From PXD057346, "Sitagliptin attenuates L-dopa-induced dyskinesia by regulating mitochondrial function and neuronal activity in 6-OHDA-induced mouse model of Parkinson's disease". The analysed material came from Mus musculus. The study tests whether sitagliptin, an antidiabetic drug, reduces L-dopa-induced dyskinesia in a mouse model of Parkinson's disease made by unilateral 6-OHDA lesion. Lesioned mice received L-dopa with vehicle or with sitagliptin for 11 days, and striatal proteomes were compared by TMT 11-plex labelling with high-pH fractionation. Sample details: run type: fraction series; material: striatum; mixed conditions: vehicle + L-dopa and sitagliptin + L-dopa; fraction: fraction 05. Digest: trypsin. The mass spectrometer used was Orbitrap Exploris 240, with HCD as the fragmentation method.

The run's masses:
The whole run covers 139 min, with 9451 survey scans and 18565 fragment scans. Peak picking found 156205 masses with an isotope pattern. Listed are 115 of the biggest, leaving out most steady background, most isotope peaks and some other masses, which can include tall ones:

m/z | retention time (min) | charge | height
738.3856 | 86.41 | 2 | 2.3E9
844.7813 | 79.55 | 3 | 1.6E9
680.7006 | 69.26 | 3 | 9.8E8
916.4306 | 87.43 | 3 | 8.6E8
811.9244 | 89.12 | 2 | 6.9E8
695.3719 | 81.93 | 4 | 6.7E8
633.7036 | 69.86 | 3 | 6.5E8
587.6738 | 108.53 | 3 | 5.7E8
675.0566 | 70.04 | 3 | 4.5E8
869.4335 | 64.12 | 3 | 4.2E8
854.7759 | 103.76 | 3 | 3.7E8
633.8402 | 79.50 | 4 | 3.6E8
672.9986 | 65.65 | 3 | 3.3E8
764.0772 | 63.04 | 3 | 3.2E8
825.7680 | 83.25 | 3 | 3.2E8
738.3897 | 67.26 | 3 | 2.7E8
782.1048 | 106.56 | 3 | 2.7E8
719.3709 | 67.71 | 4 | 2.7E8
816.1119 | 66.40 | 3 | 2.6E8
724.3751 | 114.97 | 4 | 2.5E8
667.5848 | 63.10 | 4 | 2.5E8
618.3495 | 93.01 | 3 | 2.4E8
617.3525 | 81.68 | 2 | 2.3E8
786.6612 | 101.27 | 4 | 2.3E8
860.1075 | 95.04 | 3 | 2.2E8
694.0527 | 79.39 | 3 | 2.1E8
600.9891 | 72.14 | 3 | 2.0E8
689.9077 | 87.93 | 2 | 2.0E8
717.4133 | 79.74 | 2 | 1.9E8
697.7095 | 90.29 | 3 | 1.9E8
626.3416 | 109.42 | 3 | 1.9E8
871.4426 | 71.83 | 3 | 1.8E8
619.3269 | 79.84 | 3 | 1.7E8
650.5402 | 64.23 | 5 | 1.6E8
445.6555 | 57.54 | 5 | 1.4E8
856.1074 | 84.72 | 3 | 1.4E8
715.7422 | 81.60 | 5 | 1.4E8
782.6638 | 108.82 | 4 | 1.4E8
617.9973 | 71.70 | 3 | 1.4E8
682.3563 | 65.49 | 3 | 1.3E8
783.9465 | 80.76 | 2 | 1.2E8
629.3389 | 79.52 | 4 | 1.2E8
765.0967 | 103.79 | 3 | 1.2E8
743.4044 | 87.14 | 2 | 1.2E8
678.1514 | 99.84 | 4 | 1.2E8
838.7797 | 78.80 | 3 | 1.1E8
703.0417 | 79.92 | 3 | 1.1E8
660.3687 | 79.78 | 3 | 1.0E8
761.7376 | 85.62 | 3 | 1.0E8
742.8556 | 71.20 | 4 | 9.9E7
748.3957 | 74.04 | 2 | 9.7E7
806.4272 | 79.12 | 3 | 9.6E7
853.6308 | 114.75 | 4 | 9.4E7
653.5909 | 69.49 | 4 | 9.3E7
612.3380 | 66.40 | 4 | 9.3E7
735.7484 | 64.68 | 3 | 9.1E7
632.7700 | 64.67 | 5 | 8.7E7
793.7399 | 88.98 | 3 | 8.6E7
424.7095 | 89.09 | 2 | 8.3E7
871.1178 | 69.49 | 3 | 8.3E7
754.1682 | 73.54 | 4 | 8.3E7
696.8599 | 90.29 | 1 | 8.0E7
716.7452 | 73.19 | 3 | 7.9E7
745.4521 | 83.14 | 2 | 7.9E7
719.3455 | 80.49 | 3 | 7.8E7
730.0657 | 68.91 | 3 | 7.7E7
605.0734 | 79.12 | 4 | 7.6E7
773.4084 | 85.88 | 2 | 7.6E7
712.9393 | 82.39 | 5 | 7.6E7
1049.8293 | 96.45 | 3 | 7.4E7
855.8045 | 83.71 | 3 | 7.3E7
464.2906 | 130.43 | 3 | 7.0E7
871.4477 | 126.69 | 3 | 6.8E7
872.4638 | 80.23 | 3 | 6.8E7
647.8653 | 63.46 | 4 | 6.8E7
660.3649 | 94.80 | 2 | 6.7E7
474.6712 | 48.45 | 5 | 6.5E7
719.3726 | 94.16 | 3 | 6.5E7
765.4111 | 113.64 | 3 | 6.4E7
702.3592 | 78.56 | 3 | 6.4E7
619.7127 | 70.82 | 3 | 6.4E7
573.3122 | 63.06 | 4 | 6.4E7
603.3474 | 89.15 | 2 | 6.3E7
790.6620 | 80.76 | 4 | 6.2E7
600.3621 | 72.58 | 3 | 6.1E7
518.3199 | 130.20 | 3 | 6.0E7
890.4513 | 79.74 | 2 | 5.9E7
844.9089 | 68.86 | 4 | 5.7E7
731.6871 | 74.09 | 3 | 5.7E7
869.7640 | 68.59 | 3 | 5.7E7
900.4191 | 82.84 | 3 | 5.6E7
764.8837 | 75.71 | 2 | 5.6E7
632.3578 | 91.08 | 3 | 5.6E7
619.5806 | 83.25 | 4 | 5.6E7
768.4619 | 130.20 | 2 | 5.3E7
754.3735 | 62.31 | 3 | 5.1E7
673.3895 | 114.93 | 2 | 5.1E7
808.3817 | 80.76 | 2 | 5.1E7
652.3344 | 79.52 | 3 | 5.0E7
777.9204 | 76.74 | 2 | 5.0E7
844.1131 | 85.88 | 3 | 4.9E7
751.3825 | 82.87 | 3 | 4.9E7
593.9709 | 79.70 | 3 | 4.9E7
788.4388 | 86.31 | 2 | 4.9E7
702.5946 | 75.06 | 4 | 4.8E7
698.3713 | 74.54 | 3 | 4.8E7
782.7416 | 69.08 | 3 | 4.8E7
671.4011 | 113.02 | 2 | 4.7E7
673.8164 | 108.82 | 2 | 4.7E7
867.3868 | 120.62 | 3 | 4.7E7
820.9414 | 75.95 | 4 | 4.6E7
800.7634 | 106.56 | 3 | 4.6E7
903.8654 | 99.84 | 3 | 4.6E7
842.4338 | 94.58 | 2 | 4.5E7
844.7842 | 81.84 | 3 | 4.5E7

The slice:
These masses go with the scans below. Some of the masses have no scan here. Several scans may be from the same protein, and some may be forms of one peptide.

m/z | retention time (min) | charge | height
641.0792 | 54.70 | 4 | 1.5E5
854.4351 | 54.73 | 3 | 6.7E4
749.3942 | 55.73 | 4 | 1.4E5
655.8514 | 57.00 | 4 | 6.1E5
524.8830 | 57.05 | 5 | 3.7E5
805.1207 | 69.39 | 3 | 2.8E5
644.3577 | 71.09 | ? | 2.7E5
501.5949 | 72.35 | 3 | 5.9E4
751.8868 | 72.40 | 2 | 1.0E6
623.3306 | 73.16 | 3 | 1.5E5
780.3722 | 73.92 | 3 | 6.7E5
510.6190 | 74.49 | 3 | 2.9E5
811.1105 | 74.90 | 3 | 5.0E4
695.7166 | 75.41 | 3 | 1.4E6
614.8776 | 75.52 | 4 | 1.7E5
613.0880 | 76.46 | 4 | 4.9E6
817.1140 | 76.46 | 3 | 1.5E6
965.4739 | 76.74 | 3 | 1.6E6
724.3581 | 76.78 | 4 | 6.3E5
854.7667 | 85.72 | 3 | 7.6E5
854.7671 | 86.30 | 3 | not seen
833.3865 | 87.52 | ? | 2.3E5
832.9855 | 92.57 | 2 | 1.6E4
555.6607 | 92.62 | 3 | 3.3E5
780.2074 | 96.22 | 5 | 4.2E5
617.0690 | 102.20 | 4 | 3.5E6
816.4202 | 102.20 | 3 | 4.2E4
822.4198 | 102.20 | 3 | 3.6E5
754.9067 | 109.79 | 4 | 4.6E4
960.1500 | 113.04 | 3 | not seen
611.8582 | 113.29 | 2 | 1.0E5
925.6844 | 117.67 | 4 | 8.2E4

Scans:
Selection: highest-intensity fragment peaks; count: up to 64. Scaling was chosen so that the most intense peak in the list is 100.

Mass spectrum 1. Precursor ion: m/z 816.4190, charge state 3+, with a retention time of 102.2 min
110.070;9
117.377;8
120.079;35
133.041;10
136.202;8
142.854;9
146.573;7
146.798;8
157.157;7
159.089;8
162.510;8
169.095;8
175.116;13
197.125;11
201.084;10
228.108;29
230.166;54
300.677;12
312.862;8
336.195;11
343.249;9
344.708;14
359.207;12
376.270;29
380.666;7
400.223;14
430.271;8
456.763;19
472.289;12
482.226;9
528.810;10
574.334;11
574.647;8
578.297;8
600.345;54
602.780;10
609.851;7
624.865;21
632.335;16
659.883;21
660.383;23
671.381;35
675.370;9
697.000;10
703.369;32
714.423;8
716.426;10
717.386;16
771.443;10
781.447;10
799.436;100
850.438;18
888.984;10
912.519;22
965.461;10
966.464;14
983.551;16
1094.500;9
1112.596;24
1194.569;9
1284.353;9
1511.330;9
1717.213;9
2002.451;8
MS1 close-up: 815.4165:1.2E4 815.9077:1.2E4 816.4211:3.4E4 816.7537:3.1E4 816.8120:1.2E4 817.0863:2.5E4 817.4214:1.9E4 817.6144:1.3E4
Putative peptide: [TMT6plex]-ELQAQIAELQEDFES[Dehydrated]EK[TMT6plex] (confidence 70%); alternatively [TMT6plex]-ELQAQIAELQEDFESE[Dehydrated]K[TMT6plex] (confidence 20%)
Protein: Myosin-10 (Myh10, Q61879)
Interpreted peaks (first sequence):
120.079: Imm-F
201.084: int(AE)
230.166: intact tag
359.207: b1
376.270: y1
472.289: b2
574.334: y3
600.345: b3
602.780: y8-H2O++
671.381: b4
703.369: y4
771.443: a5
799.436: b5
850.438: y5
912.519: b6
965.461: y6
983.551: b7
1094.500: y7
1112.596: b8

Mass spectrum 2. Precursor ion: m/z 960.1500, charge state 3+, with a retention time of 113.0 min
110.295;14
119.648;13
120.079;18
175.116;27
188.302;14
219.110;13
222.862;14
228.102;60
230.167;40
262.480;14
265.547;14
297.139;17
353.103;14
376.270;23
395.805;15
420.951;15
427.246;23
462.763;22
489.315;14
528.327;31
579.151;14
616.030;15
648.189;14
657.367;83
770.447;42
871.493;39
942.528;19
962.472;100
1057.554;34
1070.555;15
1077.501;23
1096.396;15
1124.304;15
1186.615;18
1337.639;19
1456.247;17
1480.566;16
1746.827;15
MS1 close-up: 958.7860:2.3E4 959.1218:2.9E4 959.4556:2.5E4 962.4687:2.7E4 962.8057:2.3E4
Putative peptide: no peptide assigned

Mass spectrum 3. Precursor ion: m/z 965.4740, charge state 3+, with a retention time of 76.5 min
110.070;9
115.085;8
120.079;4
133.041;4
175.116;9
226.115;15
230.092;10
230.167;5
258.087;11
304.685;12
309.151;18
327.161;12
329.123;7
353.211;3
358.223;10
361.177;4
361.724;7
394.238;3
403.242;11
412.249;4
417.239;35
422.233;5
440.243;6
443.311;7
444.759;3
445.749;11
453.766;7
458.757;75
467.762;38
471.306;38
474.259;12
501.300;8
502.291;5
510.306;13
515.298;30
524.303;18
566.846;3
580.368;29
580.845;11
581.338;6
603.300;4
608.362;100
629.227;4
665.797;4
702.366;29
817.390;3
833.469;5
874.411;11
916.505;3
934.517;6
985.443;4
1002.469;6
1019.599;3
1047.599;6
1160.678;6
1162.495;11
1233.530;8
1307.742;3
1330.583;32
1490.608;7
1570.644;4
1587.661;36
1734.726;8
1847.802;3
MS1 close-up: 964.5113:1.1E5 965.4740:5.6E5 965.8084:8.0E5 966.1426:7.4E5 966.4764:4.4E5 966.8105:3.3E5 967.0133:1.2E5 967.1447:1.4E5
Putative peptide: [TMT6plex]-GALHPQTILFPC[Carbamidomethyl]PAC[Carbamidomethyl]QGDVELGER (confidence 99%)
Protein: Tripartite motif-containing protein 46 (Trim46, Q7TNM2)
Interpreted peaks:
110.070: Imm-H
120.079: Imm-F
133.041: Imm-C(cam)
175.116: y1
226.115: int(PQ)
230.092: int(PC[Carbamidomethyl]-CO)
230.167: intact tag
258.087: int(PC[Carbamidomethyl])
304.685: b4++
309.151: int(PQT-H2O)
327.161: int(PQT)
329.123: int(C[Carbamidomethyl]PA)
353.211: b5++
358.223: b2
361.177: y3
417.239: b6++
440.243: int(PQTI)
443.311: a3
458.757: b7-H2O++
467.762: b7++
471.306: b3
474.259: y4
515.298: b8-H2O++
524.303: b8++
580.368: a4
580.845: b9++
603.300: y5
608.362: b4
629.227: int(PAC[Carbamidomethyl]QGD)
665.797: y12++
702.366: y6
817.390: y7
833.469: b6
874.411: y8
916.505: b7-H2O
934.517: b7
985.443: y9-NH3
1002.469: y9
1019.599: a8
1047.599: b8
1160.678: b9
1162.495: y10
1233.530: y11
1307.742: b10
1330.583: y12
1490.608: y13
1570.644: y14-NH3
1587.661: y14
1734.726: y15
1847.802: y16

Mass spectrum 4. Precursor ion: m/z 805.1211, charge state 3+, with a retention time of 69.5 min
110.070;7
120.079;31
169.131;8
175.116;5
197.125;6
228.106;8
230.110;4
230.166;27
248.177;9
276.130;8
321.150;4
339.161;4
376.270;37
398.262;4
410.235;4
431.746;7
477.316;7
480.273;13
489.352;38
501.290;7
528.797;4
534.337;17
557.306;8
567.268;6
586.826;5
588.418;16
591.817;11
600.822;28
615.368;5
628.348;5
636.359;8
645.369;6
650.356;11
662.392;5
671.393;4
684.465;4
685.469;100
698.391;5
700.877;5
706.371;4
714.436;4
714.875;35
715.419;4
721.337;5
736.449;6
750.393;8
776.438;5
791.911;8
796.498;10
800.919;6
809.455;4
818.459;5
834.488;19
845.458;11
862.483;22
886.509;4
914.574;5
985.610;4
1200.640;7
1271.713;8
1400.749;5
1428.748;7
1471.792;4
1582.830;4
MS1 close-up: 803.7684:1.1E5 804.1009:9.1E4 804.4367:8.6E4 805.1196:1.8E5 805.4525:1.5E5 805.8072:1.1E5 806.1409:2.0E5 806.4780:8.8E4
Putative peptide: [TMT6plex]-RDITFPPGSVEATQPVLK[TMT6plex] (confidence 99%)
Protein: AT-rich interactive domain-containing protein 1A (Arid1a, A2BH40)
Interpreted peaks:
120.079: Imm-F
169.131: int(PV-CO)
197.125: int(PV)
230.110: int(TQ)
230.166: intact tag
339.161: int(PPGS)
376.270: y1
431.746: b5++
480.273: b6++
489.352: y2
501.290: b2
528.797: b7++
557.306: b8++
567.268: int(PPGSVE)
588.418: y3
591.817: b9-H2O++
600.822: b9++
650.356: b10++
685.469: y4
698.391: b4-NH3
714.875: b11++
715.419: b4
750.393: b12++
776.438: y13++
791.911: b13-H2O++
796.498: y5-NH3
800.919: b13++
834.488: a5
845.458: b5-NH3
862.483: b5
914.574: y6
985.610: y7
1200.640: b9
1400.749: a11
1428.748: b11
1582.830: b13-H2O

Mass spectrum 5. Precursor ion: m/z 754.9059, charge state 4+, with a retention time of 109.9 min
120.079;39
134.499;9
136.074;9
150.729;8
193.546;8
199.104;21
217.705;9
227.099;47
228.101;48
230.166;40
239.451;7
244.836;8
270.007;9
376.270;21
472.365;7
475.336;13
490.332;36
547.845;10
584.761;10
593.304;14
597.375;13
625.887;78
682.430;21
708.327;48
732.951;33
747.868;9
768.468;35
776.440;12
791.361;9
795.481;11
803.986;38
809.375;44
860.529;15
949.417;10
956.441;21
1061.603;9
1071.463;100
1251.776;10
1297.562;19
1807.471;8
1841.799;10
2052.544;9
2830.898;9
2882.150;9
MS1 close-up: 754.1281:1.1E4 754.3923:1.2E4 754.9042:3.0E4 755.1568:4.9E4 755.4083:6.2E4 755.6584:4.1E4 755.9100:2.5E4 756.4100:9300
Putative peptide: [TMT6plex]-FTDDTFDPELAATIGVDFK[TMT6plex]VK[TMT6plex] (confidence 99%)
Protein: Ras-related protein Rab-18 (Rab18, P35293)
Interpreted peaks:
120.079: Imm-F
199.104: int(PE-CO)
227.099: int(PE)
230.166: intact tag
376.270: y1
475.336: y2
490.332: y4++
547.845: y5++
593.304: b3
597.375: y6++
625.887: y7++
682.430: y8++
708.327: b4
732.951: y9++
768.468: y10++
791.361: b5-H2O
795.481: y11-NH3++
803.986: y11++
809.375: b5
860.529: y12++
956.441: b6
1071.463: b7
1297.562: b9

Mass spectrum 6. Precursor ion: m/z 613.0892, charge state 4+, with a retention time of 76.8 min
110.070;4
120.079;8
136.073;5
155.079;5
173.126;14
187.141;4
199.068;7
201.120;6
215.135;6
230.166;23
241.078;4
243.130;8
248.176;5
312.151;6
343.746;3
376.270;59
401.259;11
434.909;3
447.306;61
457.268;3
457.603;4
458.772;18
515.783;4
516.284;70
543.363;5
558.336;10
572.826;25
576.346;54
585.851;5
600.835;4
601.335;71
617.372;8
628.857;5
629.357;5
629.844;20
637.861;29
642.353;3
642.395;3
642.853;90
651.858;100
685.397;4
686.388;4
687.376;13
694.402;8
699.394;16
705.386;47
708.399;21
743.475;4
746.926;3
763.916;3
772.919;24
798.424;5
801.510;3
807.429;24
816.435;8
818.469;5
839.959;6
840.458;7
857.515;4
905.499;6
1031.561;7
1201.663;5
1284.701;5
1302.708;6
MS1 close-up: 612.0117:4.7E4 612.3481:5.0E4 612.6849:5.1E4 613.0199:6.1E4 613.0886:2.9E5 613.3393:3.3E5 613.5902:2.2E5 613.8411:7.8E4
Putative peptide: [TMT6plex]-K[TMT6plex]VDDDLGTIESLEEAK[TMT6plex] (confidence 99%)
Protein: Myosin-10 (Myh10, Q61879)
Interpreted peaks:
173.126: int(SL-CO)
187.141: int(TI-CO)
201.120: int(SL)
215.135: int(TI)
230.166: intact tag
243.130: int(IE)
343.746: b2++
376.270: y1
401.259: b3++
447.306: y2
458.772: b4++
516.284: b5++
558.336: y3-H2O
572.826: b6++
576.346: y3
601.335: b7++
642.853: b8-H2O++
651.858: b8++
687.376: y4-H2O
699.394: b9-H2O++
705.386: y4
708.399: b9++
763.916: b10-H2O++
772.919: b10++
801.510: b3
807.429: b11-H2O++
816.435: b11++
818.469: y5
905.499: y6
1031.561: b5
1201.663: b7
1284.701: b8-H2O
1302.708: b8

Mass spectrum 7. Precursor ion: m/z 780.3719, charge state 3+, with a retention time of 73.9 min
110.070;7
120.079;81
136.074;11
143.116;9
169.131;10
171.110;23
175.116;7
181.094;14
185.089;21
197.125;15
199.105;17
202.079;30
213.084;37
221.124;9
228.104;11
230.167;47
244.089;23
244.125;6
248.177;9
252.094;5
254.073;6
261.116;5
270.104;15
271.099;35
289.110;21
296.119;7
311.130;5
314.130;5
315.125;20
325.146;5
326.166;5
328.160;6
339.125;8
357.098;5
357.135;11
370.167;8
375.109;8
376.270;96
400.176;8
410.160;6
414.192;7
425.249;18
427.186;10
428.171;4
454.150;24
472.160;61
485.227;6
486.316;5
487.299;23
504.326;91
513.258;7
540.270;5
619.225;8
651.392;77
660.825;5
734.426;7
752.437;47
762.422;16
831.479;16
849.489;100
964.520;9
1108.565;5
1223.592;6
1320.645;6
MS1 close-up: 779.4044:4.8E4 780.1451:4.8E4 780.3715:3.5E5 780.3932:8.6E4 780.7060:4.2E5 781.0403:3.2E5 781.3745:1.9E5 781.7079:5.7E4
Putative peptide: SNSVGIQDAFPDGSDPTFQK[TMT6plex] (confidence 99%)
Protein: AT-rich interactive domain-containing protein 1A (Arid1a, A2BH40)
Interpreted peaks:
120.079: Imm-F
143.116: int(GI-CO)
171.110: int(GI)
181.094: int(PT-H2O)
185.089: int(PD-CO)
199.105: int(PT)
202.079: b2
213.084: int(PD)
230.167: intact tag
244.089: int(QD)
244.125: int(SVG)
261.116: a3
270.104: int(PDG)
271.099: b3-H2O
289.110: b3
296.119: int(DPT-H2O)
314.130: int(DPT)
315.125: int(QDA)
357.135: int(PDGS)
370.167: b4-H2O
375.109: int(DGSD)
376.270: y1
414.192: int(GIQD)
425.249: y5++
427.186: b5-H2O
428.171: b5-NH3
472.160: int(PDGSD)
486.316: y2-H2O
487.299: y2-NH3
504.326: y2
540.270: b6-H2O
651.392: y3
660.825: y10++
734.426: y4-H2O
752.437: y4
831.479: y5-H2O
849.489: y5
964.520: y6
1108.565: y8
1223.592: y9
1320.645: y10

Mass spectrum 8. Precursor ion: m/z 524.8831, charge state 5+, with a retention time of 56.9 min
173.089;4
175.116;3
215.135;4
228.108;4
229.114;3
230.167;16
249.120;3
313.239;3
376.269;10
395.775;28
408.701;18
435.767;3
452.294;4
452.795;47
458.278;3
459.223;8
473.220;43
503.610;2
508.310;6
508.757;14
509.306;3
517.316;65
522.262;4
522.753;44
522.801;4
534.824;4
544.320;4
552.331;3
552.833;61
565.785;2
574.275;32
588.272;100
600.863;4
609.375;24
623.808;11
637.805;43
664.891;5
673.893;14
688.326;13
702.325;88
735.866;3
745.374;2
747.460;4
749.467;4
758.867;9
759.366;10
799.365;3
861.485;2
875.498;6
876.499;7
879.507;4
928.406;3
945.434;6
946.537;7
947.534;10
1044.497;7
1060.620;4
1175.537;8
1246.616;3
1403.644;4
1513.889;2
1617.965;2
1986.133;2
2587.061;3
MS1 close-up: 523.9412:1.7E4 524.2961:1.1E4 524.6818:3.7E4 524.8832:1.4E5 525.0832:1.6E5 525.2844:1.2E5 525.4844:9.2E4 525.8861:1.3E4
Putative peptide: [TMT6plex]-EERGDEVMVELAENGK[TMT6plex]K[TMT6plex] (confidence 99%)
Protein: Myosin-10 (Myh10, Q61879)
Interpreted peaks:
229.114: int(EV)
230.167: intact tag
376.269: y1
395.775: y3++
408.701: b5++
452.795: y4++
459.223: int(EVMV)
473.220: b6++
508.310: y5-H2O++
517.316: y5++
522.753: b7++
544.320: y6-NH3++
552.833: y6++
588.272: b8++
600.863: y7-NH3++
609.375: y7++
637.805: b9++
664.891: y8-H2O++
673.893: y8++
702.325: b10++
758.867: b11++
759.366: b11++ M+1
799.365: b5-NH3
928.406: b6-NH3
945.434: b6
1044.497: b7
1175.537: b8
1403.644: b10

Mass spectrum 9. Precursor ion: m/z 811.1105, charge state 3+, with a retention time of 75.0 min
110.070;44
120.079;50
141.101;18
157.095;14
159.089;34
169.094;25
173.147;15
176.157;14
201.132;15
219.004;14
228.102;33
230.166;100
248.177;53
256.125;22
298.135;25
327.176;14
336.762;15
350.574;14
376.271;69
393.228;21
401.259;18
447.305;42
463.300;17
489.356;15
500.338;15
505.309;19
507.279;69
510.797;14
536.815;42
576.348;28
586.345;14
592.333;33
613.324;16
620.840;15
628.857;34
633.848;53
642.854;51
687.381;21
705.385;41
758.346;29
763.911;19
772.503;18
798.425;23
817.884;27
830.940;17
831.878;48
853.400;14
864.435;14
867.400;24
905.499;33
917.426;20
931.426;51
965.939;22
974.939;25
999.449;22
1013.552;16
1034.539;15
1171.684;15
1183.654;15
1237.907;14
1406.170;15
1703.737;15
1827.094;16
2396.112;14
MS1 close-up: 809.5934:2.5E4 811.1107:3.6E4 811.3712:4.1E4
Putative peptide: [TMT6plex]-K[TMT6plex]VDDD[Dehydrated]LGTIESLEEAK[TMT6plex] (confidence 45%); alternatively [TMT6plex]-K[TMT6plex]VDD[Dehydrated]DLGTIESLEEAK[TMT6plex] (confidence 45%)
Protein: Myosin-10 (Myh10, Q61879)
Interpreted peaks (first sequence):
230.166: intact tag
376.271: y1
401.259: b3++
447.305: y2
507.279: b5++
576.348: y3
592.333: b7++
633.848: b8-H2O++
642.854: b8++
687.381: y4-H2O
705.385: y4
763.911: b10++
798.425: b11-H2O++
905.499: y6
1013.552: b5
1034.539: y7
1183.654: b7

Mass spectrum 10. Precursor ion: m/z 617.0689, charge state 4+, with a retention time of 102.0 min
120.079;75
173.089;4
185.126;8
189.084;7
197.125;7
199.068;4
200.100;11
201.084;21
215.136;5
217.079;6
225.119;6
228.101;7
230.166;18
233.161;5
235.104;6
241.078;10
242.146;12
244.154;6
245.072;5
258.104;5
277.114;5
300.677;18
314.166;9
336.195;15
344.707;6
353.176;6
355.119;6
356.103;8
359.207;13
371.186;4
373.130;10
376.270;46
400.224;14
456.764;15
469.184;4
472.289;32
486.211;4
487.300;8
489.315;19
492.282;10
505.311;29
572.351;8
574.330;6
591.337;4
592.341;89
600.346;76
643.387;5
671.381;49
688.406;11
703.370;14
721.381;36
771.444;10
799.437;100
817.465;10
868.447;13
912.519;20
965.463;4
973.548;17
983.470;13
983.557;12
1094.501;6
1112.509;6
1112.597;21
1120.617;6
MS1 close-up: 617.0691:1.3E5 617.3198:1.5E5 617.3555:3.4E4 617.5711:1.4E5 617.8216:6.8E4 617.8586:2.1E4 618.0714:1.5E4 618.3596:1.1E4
Putative peptide: [TMT6plex]-ELQAQIAELQEDFESEK[TMT6plex] (confidence 99%)
Protein: Myosin-10 (Myh10, Q61879)
Interpreted peaks:
120.079: Imm-F
173.089: int(AE-CO)
185.126: int(IA)
189.084: int(ES-CO)
199.068: int(ES-H2O)
200.100: int(QA)
201.084: int(AE)
217.079: int(ES)
230.166: intact tag
242.146: int(LQ)
244.154: y2-H2O++
245.072: int(ED)
258.104: int(QE)
277.114: int(FE)
314.166: int(IAE)
353.176: int(ELQ-H2O)
355.119: int(QED-H2O)
359.207: b1
371.186: int(ELQ)
373.130: int(QED)
376.270: y1
472.289: b2
486.211: int(LQED)
487.300: y2-H2O
505.311: y2
572.351: a3
574.330: y3-H2O
592.341: y3
600.346: b3
643.387: a4
671.381: b4
703.370: y4-H2O
721.381: y4
771.444: a5
799.437: b5
868.447: y5
912.519: b6
965.463: y6-H2O
983.470: y6
983.557: b7
1094.501: y7-H2O
1112.509: y7
1112.597: b8

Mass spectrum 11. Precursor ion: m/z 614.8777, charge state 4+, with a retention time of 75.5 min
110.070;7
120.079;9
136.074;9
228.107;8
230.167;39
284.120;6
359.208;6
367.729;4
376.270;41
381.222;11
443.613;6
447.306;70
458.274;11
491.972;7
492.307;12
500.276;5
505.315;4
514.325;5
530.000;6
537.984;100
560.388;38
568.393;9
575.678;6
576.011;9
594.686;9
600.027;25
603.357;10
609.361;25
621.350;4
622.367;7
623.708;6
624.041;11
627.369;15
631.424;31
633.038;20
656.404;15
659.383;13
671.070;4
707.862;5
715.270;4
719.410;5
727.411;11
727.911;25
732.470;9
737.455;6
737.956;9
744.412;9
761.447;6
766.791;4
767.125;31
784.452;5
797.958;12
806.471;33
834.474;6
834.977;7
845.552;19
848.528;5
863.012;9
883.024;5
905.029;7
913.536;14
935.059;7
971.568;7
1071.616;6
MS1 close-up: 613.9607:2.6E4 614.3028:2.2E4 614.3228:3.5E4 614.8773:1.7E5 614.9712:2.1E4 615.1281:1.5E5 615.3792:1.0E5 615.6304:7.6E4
Putative peptide: [TMT6plex]-EVFRPLK[TMT6plex]PADLTALAK[TMT6plex] (confidence 99%)
Protein: non-specific serine/threonine protein kinase (Map4k4, A0A0A6YWM8)
Interpreted peaks:
120.079: Imm-F
230.167: intact tag
284.120: int(PAD)
359.208: b1
376.270: y1
381.222: b4++
443.613: b7+++
447.306: y2
458.274: b2
537.984: b10+++
560.388: y3
568.393: int(PLK[TMT6plex])
575.678: b11+++
576.011: b11+++ M+1
609.361: b12+++
631.424: y4
633.038: b13+++
656.404: b7-NH3++
732.470: y5
744.412: b4-NH3
797.958: b10-NH3++
806.471: b10++
845.552: y6
848.528: y12++
863.012: b11++
905.029: b12-NH3++
913.536: b12++
971.568: b6

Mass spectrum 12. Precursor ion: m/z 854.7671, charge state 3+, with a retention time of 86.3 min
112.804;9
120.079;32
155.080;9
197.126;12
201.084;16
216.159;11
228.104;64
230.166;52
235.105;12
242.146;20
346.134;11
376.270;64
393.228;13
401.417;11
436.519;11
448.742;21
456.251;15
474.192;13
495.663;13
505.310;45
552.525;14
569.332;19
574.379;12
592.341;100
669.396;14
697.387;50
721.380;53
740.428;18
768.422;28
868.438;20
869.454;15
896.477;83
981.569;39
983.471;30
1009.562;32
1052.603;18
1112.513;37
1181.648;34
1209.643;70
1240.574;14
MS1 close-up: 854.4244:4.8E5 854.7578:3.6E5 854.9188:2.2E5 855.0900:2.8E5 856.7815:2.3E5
Compared with scan 10, the neutral mass is about 97.03 Da heavier. Shared peaks include scan 10's y1, y2, y3, y4, y6 and y7. Shifted by that mass: that scan's b1 to 456.251 (b4 here), b2 to 569.332 (b5 here), b3 to 697.387 (b6 here), b4 to 768.422 (b7 here), b5 to 896.477 (b8 here).
Putative peptide: VARELQAQIAELQEDFESEK[TMT6plex] (confidence 99%)
Protein: Myosin-10 (Myh10, Q61879)
Interpreted peaks:
120.079: Imm-F
201.084: int(AE)
230.166: intact tag
242.146: int(LQ)
376.270: y1
448.742: b8++
456.251: b4
505.310: y2
569.332: b5
592.341: y3
669.396: a6
697.387: b6
721.380: y4
740.428: a7
768.422: b7
896.477: b8
981.569: a9
983.471: y6
1009.562: b9
1112.513: y7
1181.648: a11
1209.643: b11
1240.574: y8

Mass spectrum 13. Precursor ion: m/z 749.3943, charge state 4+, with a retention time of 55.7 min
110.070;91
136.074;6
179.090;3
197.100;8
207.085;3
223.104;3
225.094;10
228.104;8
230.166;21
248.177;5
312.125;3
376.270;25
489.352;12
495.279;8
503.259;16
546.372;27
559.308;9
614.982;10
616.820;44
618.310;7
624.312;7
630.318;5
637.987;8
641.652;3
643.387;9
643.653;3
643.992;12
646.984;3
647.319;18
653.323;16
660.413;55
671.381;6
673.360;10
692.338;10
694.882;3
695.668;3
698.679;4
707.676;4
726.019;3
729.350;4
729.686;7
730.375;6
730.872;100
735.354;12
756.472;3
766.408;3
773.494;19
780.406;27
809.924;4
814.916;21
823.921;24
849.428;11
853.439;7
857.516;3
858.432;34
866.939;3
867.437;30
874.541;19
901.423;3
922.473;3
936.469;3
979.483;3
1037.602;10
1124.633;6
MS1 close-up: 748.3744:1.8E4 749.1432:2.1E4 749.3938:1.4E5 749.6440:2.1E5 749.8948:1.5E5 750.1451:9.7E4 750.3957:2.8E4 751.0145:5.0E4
Putative peptide: [TMT6plex]-GTDK[TMT6plex]EQDIDVSSHSYTINGLK[TMT6plex] (confidence 99%)
Protein: Neogenin (Neo1, P97798)
Interpreted peaks:
110.070: Imm-H
136.074: Imm-Y
197.100: int(SH-CO)
207.085: int(SH-H2O)
225.094: int(SH)
230.166: intact tag
312.125: int(SSH)
376.270: y1
489.352: y2
495.279: b5++
503.259: b3
546.372: y3
559.308: b6++
616.820: b7++
624.312: b13+++
643.387: y4-NH3
653.323: b14+++
660.413: y4
673.360: b8++
707.676: b15+++
730.872: b9++
756.472: y5-NH3
773.494: y5
780.406: b10++
814.916: b11-H2O++
823.921: b11++
857.516: y6-NH3
858.432: b12-H2O++
867.437: b12++
874.541: y6
979.483: b14++
1037.602: y7
1124.633: y8

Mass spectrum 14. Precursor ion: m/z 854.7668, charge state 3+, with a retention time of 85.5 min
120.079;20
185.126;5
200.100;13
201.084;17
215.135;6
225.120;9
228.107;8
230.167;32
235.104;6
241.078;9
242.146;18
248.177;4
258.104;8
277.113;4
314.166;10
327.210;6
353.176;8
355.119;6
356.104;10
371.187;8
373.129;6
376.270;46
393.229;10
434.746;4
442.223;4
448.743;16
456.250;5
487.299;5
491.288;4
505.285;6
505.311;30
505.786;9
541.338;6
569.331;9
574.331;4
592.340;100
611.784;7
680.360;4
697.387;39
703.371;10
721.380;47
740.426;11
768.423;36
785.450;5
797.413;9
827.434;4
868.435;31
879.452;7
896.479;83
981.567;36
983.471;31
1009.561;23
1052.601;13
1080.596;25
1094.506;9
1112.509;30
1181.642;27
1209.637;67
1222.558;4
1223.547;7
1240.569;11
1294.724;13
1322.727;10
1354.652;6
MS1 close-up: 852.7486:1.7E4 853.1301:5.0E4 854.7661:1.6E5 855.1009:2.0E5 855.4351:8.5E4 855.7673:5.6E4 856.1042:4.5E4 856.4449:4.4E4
The same precursor as scan 12. Shared peaks include that scan's b11, y1, y2, y3, y4, y6, y7 and y8.
Putative peptide: VARELQAQIAELQEDFESEK[TMT6plex] (confidence 99%)
Protein: Myosin-10 (Myh10, Q61879)
Interpreted peaks:
120.079: Imm-F
185.126: int(IA)
200.100: int(QA)
201.084: int(AE)
230.167: intact tag
242.146: int(LQ)
258.104: int(QE)
277.113: int(FE)
314.166: int(IAE)
327.210: b3
353.176: int(ELQ-H2O)
355.119: int(QED-H2O)
371.187: int(ELQ)
373.129: int(QED)
376.270: y1
442.223: int(ELQA)
448.743: b8++
456.250: b4
487.299: y2-H2O
505.285: b9++
505.311: y2
541.338: a5
569.331: b5
574.331: y3-H2O
592.340: y3
611.784: y8-H2O++
680.360: b6-NH3
697.387: b6
703.371: y4-H2O
721.380: y4
740.426: a7
768.423: b7
879.452: b8-NH3
896.479: b8
981.567: a9
983.471: y6
1009.561: b9
1052.601: a10
1080.596: b10
1094.506: y7-H2O
1112.509: y7
1181.642: a11
1209.637: b11
1222.558: y8-H2O
1223.547: y8-NH3
1240.569: y8
1294.724: a12
1322.727: b12

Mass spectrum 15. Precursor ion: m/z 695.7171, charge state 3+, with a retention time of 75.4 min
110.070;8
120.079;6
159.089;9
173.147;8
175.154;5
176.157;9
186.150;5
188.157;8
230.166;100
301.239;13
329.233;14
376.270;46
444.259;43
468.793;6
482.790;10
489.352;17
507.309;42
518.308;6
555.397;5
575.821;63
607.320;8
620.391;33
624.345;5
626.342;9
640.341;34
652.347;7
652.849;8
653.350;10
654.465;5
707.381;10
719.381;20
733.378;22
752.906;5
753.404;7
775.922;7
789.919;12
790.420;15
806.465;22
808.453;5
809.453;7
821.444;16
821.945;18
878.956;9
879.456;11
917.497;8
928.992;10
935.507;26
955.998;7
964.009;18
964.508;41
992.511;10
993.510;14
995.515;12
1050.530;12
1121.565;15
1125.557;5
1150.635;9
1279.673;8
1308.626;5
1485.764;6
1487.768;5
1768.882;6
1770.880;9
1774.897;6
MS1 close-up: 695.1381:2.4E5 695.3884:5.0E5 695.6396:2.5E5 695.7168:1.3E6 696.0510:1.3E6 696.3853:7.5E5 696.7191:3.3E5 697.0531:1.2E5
Putative peptide: [TMT6plex]-VDYK[TMT6plex]ADEWLMK[TMT6plex] (confidence 99%)
Protein: Myosin-10 (Myh10, Q61879) (or a close relative)
Interpreted peaks:
159.089: Imm-W
230.166: intact tag
301.239: a1
329.233: b1
376.270: y1
444.259: b2
482.790: b4++
507.309: y2
518.308: b5++
575.821: b6++
607.320: b3
620.391: y3
640.341: b7++
707.381: int(DYK[TMT6plex]A)
733.378: b8++
789.919: b9++
790.420: b9++ M+1
806.465: y4
821.444: y9++
821.945: y9++ M+1
878.956: y10++
879.456: y10++ M+1
917.497: y5-H2O
935.507: y5
1050.530: y6
1121.565: y7
1150.635: b6
1279.673: b7

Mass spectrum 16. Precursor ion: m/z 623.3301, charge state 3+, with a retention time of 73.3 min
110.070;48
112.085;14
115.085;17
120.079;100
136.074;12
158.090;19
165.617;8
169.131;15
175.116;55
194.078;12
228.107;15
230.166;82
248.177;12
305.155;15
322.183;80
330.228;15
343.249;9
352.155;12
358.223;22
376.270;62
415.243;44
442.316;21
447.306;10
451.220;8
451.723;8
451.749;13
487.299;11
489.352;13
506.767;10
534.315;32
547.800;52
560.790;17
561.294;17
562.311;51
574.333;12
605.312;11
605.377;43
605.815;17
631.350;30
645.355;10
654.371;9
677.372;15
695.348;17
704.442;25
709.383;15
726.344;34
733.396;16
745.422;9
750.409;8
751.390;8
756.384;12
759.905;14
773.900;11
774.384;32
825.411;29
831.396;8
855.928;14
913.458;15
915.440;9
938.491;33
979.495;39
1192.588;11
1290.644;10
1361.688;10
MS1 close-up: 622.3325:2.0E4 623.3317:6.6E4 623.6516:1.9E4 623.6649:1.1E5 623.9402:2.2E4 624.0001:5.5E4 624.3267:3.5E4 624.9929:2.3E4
Putative peptide: [TMT6plex]-QGFPN[Deamidated]RIVFQEFR (confidence 99%)
Protein: Myosin-10 (Myh10, Q61879) (or a close relative)
Interpreted peaks:
112.085: Imm-R-NH3
120.079: Imm-F
158.090: y1-NH3
175.116: y1
230.166: intact tag
305.155: y2-NH3
322.183: y2
330.228: a1
358.223: b1
415.243: b2
451.220: y3
534.315: a3
547.800: y8++
562.311: b3
605.312: y9++
645.355: b9++
709.383: b10++
726.344: y5
773.900: b11++
774.384: b5
825.411: y6
913.458: b6-NH3
938.491: y7
1192.588: y9-NH3

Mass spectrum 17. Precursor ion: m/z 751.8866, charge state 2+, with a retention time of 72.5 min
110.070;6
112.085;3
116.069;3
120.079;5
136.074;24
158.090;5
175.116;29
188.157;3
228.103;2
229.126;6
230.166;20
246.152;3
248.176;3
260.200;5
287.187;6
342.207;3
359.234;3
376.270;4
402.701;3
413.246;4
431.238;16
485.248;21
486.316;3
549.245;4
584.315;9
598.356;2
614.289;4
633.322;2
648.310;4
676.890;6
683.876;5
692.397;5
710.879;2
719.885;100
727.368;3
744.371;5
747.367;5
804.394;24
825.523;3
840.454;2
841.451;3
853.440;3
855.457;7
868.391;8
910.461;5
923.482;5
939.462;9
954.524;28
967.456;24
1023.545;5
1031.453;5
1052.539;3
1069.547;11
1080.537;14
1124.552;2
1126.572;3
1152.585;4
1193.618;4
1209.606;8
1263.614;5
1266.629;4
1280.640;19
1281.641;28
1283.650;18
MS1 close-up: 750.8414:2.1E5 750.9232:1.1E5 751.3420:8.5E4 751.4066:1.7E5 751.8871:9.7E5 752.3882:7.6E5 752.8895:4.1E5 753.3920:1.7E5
Putative peptide: [TMT6plex]-GM[Oxidation]DVYGYLLAR (confidence 99%)
Protein: Anaphase-promoting complex subunit 7 (Anapc7, Q9WVM3)
Interpreted peaks:
112.085: Imm-R-NH3
136.074: Imm-Y
158.090: y1-NH3
175.116: y1
229.126: y2-NH3
230.166: intact tag
246.152: y2
287.187: b1
342.207: y3-NH3
359.234: y3
485.248: b3-CH4SO
549.245: b3
584.315: b4-CH4SO
648.310: b4
692.397: y6
719.885: prec-CH4SO++
804.394: b6-CH4SO
855.457: y7
868.391: b6
954.524: y8
967.456: b7-CH4SO
1031.453: b7
1069.547: y9
1080.537: b8-CH4SO
1152.585: y10-CH4SO
1193.618: b9-CH4SO

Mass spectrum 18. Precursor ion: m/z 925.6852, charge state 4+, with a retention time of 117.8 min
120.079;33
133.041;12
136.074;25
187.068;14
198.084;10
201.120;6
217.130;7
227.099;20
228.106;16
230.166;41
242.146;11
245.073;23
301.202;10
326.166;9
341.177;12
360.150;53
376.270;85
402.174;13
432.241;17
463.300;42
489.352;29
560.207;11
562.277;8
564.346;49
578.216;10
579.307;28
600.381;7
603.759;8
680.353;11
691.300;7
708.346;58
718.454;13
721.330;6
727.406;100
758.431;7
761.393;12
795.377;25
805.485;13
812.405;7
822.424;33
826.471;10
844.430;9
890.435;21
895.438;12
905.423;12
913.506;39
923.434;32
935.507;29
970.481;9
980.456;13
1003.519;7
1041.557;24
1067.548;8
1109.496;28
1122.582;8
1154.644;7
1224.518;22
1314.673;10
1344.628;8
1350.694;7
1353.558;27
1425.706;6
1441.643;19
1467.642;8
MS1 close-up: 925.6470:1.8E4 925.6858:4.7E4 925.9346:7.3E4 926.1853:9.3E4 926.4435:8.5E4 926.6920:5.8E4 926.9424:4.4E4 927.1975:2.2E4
Putative peptide: [TMT6plex]-AMFESQGEDELTPFDMSIQC[Carbamidomethyl]IQSVYTSK[TMT6plex] (confidence 99%)
Protein: X-ray repair cross-complementing protein 6 (Xrcc6, P23475)
Interpreted peaks:
120.079: Imm-F
133.041: Imm-C(cam)
136.074: Imm-Y
187.068: int(GE)
201.120: int(SI)
230.166: intact tag
242.146: int(IQ)
245.073: int(ED)
301.202: b1
360.150: int(PFD)
376.270: y1
402.174: int(IQC[Carbamidomethyl])
432.241: b2
463.300: y2
564.346: y3
578.216: int(PFDMS)
579.307: b3
680.353: a4
691.300: int(PFDMSI)
708.346: b4
727.406: y4
795.377: b5
826.471: y5
895.438: a6
905.423: b6-H2O
913.506: y6
923.434: b6
980.456: b7
1041.557: y7
1109.496: b8
1154.644: y8
1224.518: b9
1314.673: y9
1353.558: b10
1425.706: y10-NH3

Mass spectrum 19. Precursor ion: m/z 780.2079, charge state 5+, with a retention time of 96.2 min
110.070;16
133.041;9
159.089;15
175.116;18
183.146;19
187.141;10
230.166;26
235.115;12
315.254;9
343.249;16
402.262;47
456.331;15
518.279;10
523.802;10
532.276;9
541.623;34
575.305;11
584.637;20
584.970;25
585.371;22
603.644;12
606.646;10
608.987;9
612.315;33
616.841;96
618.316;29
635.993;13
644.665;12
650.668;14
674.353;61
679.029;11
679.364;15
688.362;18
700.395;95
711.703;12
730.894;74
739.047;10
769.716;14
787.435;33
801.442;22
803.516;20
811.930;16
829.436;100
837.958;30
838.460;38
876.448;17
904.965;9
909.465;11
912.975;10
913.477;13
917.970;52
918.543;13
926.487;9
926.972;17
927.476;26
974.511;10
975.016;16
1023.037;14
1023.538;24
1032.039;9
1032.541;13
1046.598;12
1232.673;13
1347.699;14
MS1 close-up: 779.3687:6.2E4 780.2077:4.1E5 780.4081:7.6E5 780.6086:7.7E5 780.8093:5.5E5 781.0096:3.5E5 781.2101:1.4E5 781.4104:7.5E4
Putative peptide: [TMT6plex]-ILEDEPHSK[TMT6plex]DETPLC[Carbamidomethyl]TLLDWQDSLAK[TMT6plex]R (confidence 99%)
Protein: AT-rich interactive domain-containing protein 1A (Arid1a, A2BH40)
Interpreted peaks:
110.070: Imm-H
133.041: Imm-C(cam)
159.089: Imm-W
175.116: y1
230.166: intact tag
235.115: int(PH)
315.254: a1
343.249: b1
402.262: y5++
456.331: b2
523.802: y7++
532.276: b7++
541.623: b10+++
584.637: b11+++
584.970: b11+++ M+1
585.371: b3
612.315: y13+++
616.841: y8++
618.316: b12+++
650.668: b13+++
674.353: y9++
688.362: b14+++
700.395: b4
730.894: y10++
787.435: y11++
801.442: a5
803.516: y5
811.930: b10++
829.436: b5
837.958: y12++
838.460: y12++ M+1
876.448: b11++
909.465: y13-NH3++
917.970: y13++
918.543: y6
926.487: b6
926.972: b12++
927.476: b12++ M+1
974.511: y14++
975.016: y14++ M+1
1023.037: y15++
1023.538: y22+++
1032.039: b14++
1032.541: b14++ M+1
1046.598: y7
1232.673: y8
1347.699: y9

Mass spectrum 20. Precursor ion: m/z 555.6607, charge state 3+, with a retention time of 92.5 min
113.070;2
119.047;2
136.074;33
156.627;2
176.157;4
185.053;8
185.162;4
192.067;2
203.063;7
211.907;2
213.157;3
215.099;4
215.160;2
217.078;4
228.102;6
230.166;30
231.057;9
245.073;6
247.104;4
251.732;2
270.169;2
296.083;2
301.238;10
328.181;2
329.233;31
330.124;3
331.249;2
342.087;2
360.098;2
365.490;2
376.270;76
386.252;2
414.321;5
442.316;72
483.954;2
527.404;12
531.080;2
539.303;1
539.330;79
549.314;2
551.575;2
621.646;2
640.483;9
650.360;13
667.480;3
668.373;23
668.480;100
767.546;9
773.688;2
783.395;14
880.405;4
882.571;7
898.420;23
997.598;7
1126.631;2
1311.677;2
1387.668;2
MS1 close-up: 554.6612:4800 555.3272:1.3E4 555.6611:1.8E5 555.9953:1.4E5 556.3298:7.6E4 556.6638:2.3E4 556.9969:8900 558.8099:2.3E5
Putative peptide: [TMT6plex]-VLLLVDDEYK[TMT6plex] (confidence 99%)
Protein: ER membrane protein complex subunit 1 (Emc1, Q8C7X2)
Interpreted peaks:
136.074: Imm-Y
185.162: int(LV-CO)
203.063: int(DD-CO)
213.157: int(LV)
215.099: int(VD)
217.078: int(DE-CO)
230.166: intact tag
231.057: int(DD)
245.073: int(DE)
270.169: y2++
301.238: a1
328.181: int(LVD)
329.233: b1
330.124: int(VDD)
342.087: int(DDE-H2O)
360.098: int(DDE)
376.270: y1
414.321: a2
442.316: b2
527.404: a3
539.330: y2
640.483: a4
650.360: y3-H2O
668.373: y3
668.480: b4
767.546: b5
783.395: y4
880.405: y5-H2O
882.571: b6
898.420: y5
997.598: b7
1126.631: b8

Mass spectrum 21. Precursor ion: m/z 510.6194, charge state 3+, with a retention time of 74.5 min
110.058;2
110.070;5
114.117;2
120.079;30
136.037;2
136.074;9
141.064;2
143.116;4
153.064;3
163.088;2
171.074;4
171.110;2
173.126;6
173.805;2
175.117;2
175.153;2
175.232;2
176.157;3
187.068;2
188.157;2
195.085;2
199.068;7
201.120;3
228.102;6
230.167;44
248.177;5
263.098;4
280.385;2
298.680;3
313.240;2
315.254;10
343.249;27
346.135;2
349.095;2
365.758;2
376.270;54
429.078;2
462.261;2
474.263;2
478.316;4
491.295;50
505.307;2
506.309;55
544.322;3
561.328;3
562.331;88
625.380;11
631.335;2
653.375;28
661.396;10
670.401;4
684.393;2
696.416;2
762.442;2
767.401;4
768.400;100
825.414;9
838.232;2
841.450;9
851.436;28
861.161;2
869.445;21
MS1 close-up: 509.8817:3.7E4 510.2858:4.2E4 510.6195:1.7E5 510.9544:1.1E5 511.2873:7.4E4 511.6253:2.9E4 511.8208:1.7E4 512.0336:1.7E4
Putative peptide: [TMT6plex]-LYFDTVADK[TMT6plex] (confidence 99%)
Protein: Dual specificity protein phosphatase 14 (Dusp14, Q9JLY7)
Interpreted peaks:
120.079: Imm-F
136.074: Imm-Y
143.116: int(VA-CO)
171.110: int(VA)
173.126: int(TV-CO)
187.068: int(AD)
201.120: int(TV)
230.167: intact tag
263.098: int(FD)
315.254: a1
343.249: b1
376.270: y1
478.316: a2
491.295: y2
506.309: b2
544.322: y3-H2O
562.331: y3
625.380: a3
653.375: b3
661.396: y4
762.442: y5
768.400: b4
841.450: a5
851.436: b5-H2O
869.445: b5

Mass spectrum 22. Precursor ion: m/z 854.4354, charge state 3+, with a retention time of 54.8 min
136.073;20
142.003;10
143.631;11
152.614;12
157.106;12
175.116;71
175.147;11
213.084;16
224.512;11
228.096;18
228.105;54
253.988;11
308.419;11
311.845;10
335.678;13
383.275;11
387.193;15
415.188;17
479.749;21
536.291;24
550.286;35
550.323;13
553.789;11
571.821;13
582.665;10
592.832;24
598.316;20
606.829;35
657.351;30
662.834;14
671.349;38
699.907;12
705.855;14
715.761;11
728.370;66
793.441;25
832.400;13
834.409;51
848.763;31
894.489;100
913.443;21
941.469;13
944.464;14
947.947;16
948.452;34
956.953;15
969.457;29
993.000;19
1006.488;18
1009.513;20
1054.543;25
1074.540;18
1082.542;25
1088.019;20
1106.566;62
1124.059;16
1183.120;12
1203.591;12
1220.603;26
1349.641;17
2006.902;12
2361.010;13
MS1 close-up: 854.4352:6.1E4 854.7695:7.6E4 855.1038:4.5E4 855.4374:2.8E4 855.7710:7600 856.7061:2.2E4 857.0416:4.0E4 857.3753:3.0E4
Putative peptide: REEVRGTSALLENPDTGSVYVLR (confidence 99%)
Protein: Tripartite motif-containing protein 46 (Trim46, Q7TNM2)
Interpreted peaks:
136.073: Imm-Y
157.106: y1-H2O
175.116: y1
213.084: int(PD)
335.678: b5++
387.193: a3
415.188: b3
550.286: b10++
550.323: y4
553.789: y10++
598.316: b11-NH3++
606.829: b11++
662.834: b12-NH3++
671.349: b12++
728.370: b13++
793.441: y7
834.409: b15++
848.763: prec-NH3+++
894.489: y8
913.443: b17++
947.947: b18-H2O++
948.452: b18-NH3++
956.953: b18++
969.457: b9-NH3
1006.488: b19++
1009.513: y9
1082.542: b10-NH3
1088.019: b20++
1106.566: y10
1203.591: y11-NH3
1220.603: y11
1349.641: y12

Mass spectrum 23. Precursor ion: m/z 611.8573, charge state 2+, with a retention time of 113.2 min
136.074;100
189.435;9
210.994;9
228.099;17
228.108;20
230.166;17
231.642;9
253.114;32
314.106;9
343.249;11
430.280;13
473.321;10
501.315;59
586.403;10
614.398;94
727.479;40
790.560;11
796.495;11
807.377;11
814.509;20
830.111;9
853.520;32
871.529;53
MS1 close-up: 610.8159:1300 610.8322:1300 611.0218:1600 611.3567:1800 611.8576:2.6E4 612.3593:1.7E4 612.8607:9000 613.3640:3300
Putative peptide: [TMT6plex]-LSALLSGVYA (confidence 99%)
Protein: Serine/threonine-protein kinase ULK1 (Ulk1, O70405)
Interpreted peaks:
136.074: Imm-Y
230.166: intact tag
253.114: y2
343.249: b1
430.280: b2
473.321: a3
501.315: b3
586.403: a4
614.398: b4
727.479: b5
796.495: b6-H2O
814.509: b6
853.520: b7-H2O
871.529: b7

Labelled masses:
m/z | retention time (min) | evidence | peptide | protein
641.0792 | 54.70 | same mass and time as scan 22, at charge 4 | REEVRGTSALLENPDTGSVYVLR | Trim46
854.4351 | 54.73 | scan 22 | REEVRGTSALLENPDTGSVYVLR | Trim46
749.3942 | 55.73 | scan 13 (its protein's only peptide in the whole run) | [TMT6plex]-GTDK[TMT6plex]EQDIDVSSHSYTINGLK[TMT6plex] | Neo1 (rests on one peptide)
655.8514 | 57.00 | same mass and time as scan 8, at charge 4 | [TMT6plex]-EERGDEVMVELAENGK[TMT6plex]K[TMT6plex] | Myh10
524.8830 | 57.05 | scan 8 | [TMT6plex]-EERGDEVMVELAENGK[TMT6plex]K[TMT6plex] | Myh10
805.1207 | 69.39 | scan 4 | [TMT6plex]-RDITFPPGSVEATQPVLK[TMT6plex] | Arid1a
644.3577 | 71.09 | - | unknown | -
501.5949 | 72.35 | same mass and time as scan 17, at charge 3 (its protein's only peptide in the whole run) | [TMT6plex]-GM[Oxidation]DVYGYLLAR | Anapc7 (rests on one peptide)
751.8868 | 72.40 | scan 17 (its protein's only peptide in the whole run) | [TMT6plex]-GM[Oxidation]DVYGYLLAR | Anapc7 (rests on one peptide)
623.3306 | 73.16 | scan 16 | [TMT6plex]-QGFPN[Deamidated]RIVFQEFR | Myh10 (or a close relative)
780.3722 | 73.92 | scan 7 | SNSVGIQDAFPDGSDPTFQK[TMT6plex] | Arid1a
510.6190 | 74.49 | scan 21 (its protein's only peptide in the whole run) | [TMT6plex]-LYFDTVADK[TMT6plex] | Dusp14 (rests on one peptide)
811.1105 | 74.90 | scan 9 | [TMT6plex]-K[TMT6plex]VDDD[Dehydrated]LGTIESLEEAK[TMT6plex] (site uncertain) | Myh10
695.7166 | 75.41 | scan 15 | [TMT6plex]-VDYK[TMT6plex]ADEWLMK[TMT6plex] | Myh10 (or a close relative)
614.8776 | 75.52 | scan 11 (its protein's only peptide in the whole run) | [TMT6plex]-EVFRPLK[TMT6plex]PADLTALAK[TMT6plex] | Map4k4 (rests on one peptide)
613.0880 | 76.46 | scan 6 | [TMT6plex]-K[TMT6plex]VDDDLGTIESLEEAK[TMT6plex] | Myh10
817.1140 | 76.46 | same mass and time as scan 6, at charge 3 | [TMT6plex]-K[TMT6plex]VDDDLGTIESLEEAK[TMT6plex] | Myh10
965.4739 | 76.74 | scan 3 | [TMT6plex]-GALHPQTILFPC[Carbamidomethyl]PAC[Carbamidomethyl]QGDVELGER | Trim46
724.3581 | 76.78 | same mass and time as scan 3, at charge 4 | [TMT6plex]-GALHPQTILFPC[Carbamidomethyl]PAC[Carbamidomethyl]QGDVELGER | Trim46
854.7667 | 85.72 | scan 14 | VARELQAQIAELQEDFESEK[TMT6plex] | Myh10
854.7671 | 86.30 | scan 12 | VARELQAQIAELQEDFESEK[TMT6plex] | Myh10
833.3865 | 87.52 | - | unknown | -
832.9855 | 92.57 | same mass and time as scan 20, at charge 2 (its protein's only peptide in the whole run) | [TMT6plex]-VLLLVDDEYK[TMT6plex] | Emc1 (rests on one peptide)
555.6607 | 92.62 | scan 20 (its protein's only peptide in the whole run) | [TMT6plex]-VLLLVDDEYK[TMT6plex] | Emc1 (rests on one peptide)
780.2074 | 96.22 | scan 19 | [TMT6plex]-ILEDEPHSK[TMT6plex]DETPLC[Carbamidomethyl]TLLDWQDSLAK[TMT6plex]R | Arid1a
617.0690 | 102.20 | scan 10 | [TMT6plex]-ELQAQIAELQEDFESEK[TMT6plex] | Myh10
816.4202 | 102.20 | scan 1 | [TMT6plex]-ELQAQIAELQEDFES[Dehydrated]EK[TMT6plex] (site uncertain) | Myh10
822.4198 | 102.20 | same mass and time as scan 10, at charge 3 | [TMT6plex]-ELQAQIAELQEDFESEK[TMT6plex] | Myh10
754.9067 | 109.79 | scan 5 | [TMT6plex]-FTDDTFDPELAATIGVDFK[TMT6plex]VK[TMT6plex] | Rab18
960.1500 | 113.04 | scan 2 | unknown | -
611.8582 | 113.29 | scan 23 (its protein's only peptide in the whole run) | [TMT6plex]-LSALLSGVYA | Ulk1 (rests on one peptide)
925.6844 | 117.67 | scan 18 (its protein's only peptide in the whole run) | [TMT6plex]-AMFESQGEDELTPFDMSIQC[Carbamidomethyl]IQSVYTSK[TMT6plex] | Xrcc6 (rests on one peptide)

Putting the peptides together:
- Scans 1, 6, 8, 9, 10, 12, 14, 15 and 16: 6 peptides of Myosin-10 (Myh10, Q61879). These scans cover residues 52-68, 584-594, 713-725, 1112-1131 and 1379-1394 of its 1976 residues. 2 of the peptides could also come from a close relative.
- Scans 3 and 22: 2 peptides of Tripartite motif-containing protein 46 (Trim46, Q7TNM2). These scans cover residues 119-142 and 483-505 of its 759 residues.
- Scans 4, 7 and 19: 3 peptides of AT-rich interactive domain-containing protein 1A (Arid1a, A2BH40). These scans cover residues 1183-1202, 1638-1655 and 1952-1978 of its 2283 residues.